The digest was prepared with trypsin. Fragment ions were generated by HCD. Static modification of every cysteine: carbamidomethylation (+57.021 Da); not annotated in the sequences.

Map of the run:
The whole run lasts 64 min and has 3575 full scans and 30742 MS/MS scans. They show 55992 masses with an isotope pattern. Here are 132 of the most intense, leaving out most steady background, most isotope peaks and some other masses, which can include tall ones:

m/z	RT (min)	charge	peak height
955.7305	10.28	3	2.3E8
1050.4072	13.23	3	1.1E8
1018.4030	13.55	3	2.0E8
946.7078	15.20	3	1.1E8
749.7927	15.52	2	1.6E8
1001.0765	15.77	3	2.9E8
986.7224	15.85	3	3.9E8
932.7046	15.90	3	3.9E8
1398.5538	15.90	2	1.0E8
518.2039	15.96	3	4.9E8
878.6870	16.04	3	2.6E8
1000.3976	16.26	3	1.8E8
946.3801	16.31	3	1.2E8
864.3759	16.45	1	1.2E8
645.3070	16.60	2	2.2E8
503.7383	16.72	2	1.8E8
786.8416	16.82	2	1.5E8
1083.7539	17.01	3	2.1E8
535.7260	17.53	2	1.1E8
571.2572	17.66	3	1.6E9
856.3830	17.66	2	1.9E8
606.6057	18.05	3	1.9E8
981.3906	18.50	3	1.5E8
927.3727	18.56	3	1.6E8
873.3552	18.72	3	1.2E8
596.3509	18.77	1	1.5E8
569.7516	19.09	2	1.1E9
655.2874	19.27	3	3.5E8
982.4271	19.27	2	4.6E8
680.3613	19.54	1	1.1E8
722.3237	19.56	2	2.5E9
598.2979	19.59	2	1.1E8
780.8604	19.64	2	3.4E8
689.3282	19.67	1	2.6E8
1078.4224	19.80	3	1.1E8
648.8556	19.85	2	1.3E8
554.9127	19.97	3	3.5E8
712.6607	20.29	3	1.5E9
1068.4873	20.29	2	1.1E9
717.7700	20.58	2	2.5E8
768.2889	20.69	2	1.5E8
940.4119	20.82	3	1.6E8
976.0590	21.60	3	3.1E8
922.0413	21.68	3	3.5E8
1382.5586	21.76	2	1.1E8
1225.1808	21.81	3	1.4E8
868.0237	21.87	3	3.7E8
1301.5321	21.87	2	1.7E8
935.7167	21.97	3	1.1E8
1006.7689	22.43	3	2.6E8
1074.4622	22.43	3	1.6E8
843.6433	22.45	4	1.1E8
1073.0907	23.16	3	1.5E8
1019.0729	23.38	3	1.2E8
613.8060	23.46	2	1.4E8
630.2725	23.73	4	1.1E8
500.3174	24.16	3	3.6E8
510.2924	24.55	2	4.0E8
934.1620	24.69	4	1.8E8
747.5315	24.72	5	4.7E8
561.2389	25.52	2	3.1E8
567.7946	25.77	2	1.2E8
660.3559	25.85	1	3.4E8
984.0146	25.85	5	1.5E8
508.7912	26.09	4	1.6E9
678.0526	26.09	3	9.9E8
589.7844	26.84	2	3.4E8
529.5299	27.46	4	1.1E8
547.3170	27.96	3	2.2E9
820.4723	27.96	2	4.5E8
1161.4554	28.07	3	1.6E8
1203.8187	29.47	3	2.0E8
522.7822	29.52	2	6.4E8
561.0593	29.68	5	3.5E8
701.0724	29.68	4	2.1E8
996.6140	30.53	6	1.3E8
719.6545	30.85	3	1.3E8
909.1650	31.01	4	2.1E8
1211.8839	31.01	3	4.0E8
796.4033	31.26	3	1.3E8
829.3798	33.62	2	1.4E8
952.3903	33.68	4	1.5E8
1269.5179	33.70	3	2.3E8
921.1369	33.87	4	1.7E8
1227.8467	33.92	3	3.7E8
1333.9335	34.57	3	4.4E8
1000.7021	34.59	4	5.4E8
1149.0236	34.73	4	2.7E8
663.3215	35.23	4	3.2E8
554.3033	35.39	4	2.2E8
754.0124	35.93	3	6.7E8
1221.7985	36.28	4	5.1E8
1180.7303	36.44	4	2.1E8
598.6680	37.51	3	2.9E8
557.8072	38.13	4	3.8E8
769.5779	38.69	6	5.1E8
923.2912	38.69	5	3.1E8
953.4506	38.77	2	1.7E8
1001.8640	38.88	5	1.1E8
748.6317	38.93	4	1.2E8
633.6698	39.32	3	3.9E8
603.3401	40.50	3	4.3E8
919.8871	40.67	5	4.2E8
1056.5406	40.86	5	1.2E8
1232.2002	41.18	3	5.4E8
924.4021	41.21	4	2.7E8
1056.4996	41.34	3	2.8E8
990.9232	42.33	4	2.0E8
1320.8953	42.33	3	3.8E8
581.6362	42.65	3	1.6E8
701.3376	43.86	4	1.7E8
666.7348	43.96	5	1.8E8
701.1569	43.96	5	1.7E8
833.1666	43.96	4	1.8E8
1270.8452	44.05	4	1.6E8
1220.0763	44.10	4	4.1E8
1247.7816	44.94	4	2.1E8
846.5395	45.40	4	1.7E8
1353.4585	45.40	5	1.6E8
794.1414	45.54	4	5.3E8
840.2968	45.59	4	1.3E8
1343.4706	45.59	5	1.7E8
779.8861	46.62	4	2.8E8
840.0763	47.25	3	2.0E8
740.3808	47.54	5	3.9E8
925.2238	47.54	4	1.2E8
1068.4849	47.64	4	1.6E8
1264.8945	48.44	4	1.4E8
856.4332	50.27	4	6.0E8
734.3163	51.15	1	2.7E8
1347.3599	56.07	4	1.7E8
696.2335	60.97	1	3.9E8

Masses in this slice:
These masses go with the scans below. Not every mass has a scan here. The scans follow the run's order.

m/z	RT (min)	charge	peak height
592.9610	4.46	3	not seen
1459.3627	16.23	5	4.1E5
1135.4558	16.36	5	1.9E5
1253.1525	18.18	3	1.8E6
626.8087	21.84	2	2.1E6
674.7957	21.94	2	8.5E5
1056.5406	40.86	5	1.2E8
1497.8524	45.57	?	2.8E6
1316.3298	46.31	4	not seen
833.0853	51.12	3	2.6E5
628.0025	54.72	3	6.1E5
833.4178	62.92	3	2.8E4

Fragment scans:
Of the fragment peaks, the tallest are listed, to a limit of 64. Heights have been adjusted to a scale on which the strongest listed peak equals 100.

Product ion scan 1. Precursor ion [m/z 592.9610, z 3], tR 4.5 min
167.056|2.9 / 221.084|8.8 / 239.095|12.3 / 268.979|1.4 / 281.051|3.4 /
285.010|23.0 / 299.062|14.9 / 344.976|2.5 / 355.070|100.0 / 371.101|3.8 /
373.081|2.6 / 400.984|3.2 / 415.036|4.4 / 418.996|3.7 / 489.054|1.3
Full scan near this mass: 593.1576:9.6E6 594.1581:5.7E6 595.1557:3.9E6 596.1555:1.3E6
Hits: no confident match

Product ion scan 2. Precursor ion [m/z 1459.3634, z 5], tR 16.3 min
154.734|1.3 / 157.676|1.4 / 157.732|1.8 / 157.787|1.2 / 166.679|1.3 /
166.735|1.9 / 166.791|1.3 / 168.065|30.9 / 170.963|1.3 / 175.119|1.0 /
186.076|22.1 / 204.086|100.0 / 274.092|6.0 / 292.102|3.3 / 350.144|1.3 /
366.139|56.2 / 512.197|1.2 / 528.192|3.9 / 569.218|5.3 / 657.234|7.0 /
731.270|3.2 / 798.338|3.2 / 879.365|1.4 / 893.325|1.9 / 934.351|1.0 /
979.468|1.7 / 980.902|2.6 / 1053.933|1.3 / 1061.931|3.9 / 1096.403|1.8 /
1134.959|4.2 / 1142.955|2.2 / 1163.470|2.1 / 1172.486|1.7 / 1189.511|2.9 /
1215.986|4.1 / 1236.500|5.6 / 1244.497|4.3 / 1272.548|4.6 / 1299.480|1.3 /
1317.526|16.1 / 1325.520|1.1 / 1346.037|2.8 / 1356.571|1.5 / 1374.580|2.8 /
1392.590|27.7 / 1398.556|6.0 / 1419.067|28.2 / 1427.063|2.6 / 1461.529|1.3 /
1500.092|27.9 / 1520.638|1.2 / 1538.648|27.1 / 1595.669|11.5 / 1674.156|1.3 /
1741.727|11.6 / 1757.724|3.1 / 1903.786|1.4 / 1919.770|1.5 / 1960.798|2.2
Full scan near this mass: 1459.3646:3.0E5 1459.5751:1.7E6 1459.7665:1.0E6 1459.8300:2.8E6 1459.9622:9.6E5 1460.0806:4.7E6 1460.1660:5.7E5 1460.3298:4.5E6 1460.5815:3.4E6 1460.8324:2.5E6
Hits: unknown

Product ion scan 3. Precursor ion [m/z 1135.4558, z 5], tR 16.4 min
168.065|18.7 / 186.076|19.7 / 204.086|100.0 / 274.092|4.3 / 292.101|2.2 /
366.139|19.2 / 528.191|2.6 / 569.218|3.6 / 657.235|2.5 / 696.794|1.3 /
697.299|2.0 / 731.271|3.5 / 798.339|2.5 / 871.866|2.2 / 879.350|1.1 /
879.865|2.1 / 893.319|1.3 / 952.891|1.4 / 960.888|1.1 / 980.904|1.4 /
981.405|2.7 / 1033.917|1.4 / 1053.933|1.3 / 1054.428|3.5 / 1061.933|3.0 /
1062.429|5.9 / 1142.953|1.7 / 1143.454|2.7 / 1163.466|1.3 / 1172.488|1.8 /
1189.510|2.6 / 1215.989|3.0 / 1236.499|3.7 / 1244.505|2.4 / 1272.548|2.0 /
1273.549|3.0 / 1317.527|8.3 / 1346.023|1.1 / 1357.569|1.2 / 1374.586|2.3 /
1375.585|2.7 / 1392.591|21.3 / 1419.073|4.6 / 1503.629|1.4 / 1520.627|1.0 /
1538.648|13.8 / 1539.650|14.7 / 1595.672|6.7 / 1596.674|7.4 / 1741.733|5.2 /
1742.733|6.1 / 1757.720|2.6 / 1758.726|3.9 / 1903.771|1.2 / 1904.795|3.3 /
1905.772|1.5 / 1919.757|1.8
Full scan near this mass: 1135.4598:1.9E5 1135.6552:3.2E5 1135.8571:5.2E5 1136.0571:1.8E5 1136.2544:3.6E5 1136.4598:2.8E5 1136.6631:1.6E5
Hits:
  CEGDVN(HexNAc4Hex3NeuAc1)ECLSNPCDPRGTQNCVQRVNDFHCECR selected as M+1, fairly high
Fragment annotation: 168.065 (HexNAc-2H2O), 186.076 (HexNAc-H2O), 204.086 (HexNAc), 274.092 (NeuAc-H2O), 292.101 (NeuAc), 366.139 (HexHexNAc), 528.191 (Hex2HexNAc), 569.218 (y8++), 657.235 (HexHexNAcNeuAc), 696.794 (y10++), 697.299 (y10++ iso1), 1061.933 (y16++), 1062.429 (y16++ iso1), 1143.454 (b20-H2O++), 1163.466 (Y3++++), 1236.499 (y9), 1244.505 (Y5++++), 1346.023 (b23++), 1374.586 (y10-H2O), 1375.585 (y10-NH3), 1392.591 (y10), 1503.629 (y24++), 1520.627 (y11), 1903.771 (b16)

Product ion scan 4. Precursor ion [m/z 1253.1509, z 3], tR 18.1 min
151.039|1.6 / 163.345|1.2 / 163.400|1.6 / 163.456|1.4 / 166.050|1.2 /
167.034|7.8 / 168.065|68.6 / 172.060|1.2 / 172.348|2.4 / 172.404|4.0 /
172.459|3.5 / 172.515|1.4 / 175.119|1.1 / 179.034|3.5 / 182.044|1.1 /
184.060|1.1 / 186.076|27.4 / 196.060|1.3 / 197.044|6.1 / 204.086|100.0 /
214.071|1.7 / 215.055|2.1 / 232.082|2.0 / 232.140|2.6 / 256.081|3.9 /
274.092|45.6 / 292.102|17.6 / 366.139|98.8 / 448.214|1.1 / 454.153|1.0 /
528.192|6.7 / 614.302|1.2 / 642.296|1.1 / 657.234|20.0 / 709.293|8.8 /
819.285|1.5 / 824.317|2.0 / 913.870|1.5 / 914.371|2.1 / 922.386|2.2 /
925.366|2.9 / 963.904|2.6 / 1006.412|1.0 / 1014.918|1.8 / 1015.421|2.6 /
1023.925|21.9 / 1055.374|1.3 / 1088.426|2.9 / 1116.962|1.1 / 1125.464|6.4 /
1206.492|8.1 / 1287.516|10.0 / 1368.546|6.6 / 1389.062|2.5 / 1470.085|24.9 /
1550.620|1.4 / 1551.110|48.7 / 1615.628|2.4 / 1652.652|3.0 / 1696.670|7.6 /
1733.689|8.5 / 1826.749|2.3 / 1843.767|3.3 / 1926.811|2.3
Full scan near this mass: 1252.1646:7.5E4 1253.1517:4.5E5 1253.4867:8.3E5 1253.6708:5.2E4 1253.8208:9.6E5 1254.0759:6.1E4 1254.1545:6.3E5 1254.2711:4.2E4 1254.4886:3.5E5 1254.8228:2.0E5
Hits: unknown

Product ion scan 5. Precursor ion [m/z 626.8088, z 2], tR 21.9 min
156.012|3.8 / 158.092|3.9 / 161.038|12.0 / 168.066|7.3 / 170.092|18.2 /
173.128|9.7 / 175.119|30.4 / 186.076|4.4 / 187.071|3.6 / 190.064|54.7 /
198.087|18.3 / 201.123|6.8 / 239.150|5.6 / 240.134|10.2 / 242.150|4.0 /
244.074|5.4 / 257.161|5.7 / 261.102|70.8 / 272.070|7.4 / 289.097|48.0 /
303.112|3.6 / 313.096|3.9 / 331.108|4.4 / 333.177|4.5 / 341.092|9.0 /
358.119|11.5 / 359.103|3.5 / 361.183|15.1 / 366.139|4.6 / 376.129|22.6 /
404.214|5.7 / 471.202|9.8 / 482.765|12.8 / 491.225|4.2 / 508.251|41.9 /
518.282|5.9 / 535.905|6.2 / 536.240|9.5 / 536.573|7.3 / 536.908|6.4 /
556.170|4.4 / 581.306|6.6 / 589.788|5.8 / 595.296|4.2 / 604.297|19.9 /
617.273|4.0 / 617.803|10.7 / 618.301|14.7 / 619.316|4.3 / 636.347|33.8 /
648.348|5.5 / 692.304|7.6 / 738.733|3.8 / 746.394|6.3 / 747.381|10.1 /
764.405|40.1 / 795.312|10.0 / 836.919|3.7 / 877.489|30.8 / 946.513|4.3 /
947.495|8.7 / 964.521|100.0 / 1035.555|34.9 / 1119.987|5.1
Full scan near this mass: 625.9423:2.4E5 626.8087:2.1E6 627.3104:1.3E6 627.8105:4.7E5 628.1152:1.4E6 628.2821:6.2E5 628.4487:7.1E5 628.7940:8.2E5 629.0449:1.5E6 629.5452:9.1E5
Hits:
  GCGTLFKNAER, fairly high
Fragment annotation: 158.092 (y1-NH3), 175.119 (y1), 190.064 (a2), 358.119 (b4-H2O), 376.129 (b4), 471.202 (b5-H2O), 518.282 (y9++), 589.788 (y10-NH3++), 617.803 (precursor-H2O++), 618.301 (precursor-NH3++), 746.394 (y6-H2O), 747.381 (y6-NH3), 764.405 (y6), 877.489 (y7), 1035.555 (y9)

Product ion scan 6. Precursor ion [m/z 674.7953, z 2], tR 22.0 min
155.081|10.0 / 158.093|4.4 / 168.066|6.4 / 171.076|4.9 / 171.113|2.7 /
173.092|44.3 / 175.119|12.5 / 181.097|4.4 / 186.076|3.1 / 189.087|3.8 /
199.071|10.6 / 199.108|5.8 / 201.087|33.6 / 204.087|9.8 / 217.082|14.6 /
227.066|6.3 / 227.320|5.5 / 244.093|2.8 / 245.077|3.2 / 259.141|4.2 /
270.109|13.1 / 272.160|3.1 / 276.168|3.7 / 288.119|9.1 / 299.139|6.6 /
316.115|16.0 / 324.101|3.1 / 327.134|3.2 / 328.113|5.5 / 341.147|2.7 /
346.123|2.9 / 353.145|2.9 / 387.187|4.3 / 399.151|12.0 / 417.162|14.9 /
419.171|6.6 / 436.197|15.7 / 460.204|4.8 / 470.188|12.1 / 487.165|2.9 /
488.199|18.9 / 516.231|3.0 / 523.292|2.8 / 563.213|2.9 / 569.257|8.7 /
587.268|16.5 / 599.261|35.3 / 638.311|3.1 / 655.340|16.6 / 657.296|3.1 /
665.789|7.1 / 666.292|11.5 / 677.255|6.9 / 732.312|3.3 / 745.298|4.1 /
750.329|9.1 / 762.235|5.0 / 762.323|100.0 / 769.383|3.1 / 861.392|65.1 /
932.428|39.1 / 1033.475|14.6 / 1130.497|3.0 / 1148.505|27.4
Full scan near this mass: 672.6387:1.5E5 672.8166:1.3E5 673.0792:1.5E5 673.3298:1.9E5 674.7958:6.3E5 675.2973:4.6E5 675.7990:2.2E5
Hits:
  AEDTGIYYCTR, fairly high
Fragment annotation: 158.093 (y1-NH3), 171.113 (internal GI), 173.092 (a2), 175.119 (y1), 189.087 (internal DT-CO), 199.071 (internal DT-H2O), 201.087 (b2), 217.082 (internal DT), 227.066 (internal ED-H2O), 245.077 (internal ED), 259.141 (y2-NH3), 272.160 (internal TGI), 276.168 (y2), 288.119 (a3), 299.139 (internal YY-CO), 316.115 (b3), 324.101 (internal YC), 327.134 (internal YY), 328.113 (internal EDT-H2O), 346.123 (internal EDT), 387.187 (internal DTGI), 399.151 (b4-H2O), 417.162 (b4), 419.171 (y3-NH3), 436.197 (y3), 487.165 (internal YYC), 569.257 (b6-H2O), 587.268 (b6), 599.261 (y4), 665.789 (precursor-H2O++), 666.292 (precursor-H2O++ iso1), 745.298 (y5-NH3), 750.329 (b7), 762.323 (y5), 932.428 (y7), 1033.475 (y8), 1130.497 (y9-H2O), 1148.505 (y9)

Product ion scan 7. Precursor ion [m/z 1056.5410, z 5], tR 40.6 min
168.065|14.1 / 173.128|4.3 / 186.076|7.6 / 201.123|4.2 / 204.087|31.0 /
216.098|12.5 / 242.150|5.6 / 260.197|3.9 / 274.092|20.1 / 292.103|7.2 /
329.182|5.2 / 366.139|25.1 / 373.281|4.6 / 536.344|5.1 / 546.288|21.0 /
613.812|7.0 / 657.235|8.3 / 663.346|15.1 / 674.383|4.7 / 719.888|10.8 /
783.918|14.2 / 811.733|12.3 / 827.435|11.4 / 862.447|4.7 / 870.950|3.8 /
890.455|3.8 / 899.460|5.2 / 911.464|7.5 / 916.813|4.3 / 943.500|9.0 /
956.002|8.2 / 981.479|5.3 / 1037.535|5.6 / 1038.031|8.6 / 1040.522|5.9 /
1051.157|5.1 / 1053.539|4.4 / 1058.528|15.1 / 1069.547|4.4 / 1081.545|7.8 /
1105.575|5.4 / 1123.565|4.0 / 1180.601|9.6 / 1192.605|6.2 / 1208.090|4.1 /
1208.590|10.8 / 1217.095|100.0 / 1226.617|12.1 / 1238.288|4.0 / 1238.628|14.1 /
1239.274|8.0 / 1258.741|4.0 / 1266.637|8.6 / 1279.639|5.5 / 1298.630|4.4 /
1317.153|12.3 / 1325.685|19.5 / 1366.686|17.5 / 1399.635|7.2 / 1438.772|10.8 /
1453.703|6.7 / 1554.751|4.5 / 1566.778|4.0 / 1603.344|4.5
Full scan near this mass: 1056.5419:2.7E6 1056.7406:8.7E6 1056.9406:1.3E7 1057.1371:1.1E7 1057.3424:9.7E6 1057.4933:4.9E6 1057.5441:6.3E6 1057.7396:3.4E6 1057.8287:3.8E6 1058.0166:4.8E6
Hits: unknown

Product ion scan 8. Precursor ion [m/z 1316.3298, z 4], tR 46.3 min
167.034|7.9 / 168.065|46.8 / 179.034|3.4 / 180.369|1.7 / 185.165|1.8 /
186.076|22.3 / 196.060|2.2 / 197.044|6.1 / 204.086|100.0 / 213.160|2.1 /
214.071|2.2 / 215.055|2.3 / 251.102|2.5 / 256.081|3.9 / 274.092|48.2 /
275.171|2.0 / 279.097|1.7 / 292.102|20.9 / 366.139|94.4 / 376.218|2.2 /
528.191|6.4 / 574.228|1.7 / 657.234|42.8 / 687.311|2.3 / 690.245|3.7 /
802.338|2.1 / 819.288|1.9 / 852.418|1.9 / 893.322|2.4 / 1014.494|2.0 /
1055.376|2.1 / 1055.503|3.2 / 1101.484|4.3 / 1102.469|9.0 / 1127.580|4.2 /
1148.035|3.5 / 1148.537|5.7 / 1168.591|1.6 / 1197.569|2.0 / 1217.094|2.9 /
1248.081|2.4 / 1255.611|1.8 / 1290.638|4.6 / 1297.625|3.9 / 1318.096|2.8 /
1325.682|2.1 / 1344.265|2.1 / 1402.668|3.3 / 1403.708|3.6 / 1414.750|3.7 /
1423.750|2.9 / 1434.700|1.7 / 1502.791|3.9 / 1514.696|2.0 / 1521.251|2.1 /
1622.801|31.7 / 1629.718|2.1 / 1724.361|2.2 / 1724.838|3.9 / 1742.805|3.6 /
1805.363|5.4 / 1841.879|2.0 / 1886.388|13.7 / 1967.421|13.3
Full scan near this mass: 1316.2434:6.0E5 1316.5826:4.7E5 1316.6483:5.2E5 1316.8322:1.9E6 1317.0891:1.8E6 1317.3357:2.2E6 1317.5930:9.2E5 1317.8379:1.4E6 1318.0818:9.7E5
Hits: none found

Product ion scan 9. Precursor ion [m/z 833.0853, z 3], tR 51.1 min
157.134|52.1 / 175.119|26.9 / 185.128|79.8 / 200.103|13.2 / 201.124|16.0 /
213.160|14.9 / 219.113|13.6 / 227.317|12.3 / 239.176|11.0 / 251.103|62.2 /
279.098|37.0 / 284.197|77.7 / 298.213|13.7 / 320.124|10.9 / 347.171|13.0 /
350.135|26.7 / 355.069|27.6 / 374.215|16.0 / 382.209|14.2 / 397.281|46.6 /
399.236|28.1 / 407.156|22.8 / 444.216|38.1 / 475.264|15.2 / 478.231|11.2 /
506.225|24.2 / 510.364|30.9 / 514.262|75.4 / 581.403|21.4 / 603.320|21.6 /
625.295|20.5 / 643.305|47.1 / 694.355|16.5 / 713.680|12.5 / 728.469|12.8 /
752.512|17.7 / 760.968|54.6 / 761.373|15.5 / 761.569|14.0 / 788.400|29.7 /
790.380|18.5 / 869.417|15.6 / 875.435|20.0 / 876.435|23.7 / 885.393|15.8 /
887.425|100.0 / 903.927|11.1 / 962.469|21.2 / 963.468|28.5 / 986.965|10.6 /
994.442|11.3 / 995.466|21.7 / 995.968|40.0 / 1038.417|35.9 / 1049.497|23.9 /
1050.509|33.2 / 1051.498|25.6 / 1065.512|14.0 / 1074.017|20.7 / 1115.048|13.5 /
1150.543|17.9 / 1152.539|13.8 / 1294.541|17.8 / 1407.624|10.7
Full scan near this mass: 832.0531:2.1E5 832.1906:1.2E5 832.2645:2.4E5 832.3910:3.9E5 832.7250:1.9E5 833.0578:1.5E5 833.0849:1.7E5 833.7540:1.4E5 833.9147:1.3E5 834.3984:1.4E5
Hits: no reliable match
Some peaks fit a peptide that may have been co-isolated: DYAGVFSDAGLTFTSSSGQQTAQR (3+, m/z 832.05): 175.119 (y1), 279.098 (b2), 350.135 (b3), 374.215 (y3), 407.156 (b4), 475.264 (y4), 506.225 (b5), 603.320 (y5), 788.400 (y7), 875.435 (y8), 962.469 (y9), 1049.497 (y10), 1150.543 (y11)

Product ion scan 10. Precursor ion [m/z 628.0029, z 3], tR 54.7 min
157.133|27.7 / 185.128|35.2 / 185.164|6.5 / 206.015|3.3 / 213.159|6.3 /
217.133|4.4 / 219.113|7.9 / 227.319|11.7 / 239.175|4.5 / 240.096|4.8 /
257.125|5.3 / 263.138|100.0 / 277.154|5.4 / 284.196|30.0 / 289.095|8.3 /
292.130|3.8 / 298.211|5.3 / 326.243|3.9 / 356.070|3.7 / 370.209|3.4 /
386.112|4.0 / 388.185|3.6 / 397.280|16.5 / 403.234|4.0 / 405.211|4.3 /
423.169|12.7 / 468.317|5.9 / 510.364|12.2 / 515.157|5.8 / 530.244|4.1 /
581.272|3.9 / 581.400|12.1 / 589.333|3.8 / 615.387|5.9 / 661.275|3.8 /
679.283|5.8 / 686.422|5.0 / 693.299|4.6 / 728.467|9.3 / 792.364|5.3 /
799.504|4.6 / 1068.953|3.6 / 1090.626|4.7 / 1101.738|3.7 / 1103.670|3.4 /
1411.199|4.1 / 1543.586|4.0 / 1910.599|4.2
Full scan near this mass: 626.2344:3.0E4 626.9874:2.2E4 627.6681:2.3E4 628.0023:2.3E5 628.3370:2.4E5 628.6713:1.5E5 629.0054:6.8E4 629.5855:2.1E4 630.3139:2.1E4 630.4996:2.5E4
Hits:
  LAVIYTSEENFVIGQAK, fairly high
Fragment annotation: 157.133 (a2), 185.128 (b2), 257.125 (internal GQA), 284.196 (b3), 370.209 (internal IGQA), 397.280 (b4), 403.234 (y4), 615.387 (y6)

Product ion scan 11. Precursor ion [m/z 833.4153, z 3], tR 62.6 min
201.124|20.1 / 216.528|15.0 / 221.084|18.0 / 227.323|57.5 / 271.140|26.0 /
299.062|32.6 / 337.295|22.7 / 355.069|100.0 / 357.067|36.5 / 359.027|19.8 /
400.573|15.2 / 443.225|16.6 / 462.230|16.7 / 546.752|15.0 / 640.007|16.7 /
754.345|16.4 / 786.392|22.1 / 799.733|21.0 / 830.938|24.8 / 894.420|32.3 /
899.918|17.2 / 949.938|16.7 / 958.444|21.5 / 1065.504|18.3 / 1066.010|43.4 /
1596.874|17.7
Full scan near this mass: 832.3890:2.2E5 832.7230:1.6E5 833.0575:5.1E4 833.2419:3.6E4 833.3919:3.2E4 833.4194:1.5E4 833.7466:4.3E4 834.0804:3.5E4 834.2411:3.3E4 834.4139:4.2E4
Hits:
  SISIAQVYTECTQRPSSTQVSR, very low
Fragment annotation: 201.124 (b2), 949.938 (y16++)

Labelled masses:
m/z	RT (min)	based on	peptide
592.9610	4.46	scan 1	unknown
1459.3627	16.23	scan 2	unknown
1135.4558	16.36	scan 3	CEGDVN(HexNAc4Hex3NeuAc1)ECLSNPCDPRGTQNCVQRVNDFHCECR selected as M+1
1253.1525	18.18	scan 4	unknown
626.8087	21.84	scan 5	GCGTLFKNAER
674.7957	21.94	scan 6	AEDTGIYYCTR
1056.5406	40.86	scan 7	unknown
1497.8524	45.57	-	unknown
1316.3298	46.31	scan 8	unknown
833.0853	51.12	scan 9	unknown
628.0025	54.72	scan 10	LAVIYTSEENFVIGQAK
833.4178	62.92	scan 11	SISIAQVYTECTQRPSSTQVSR (only a guess)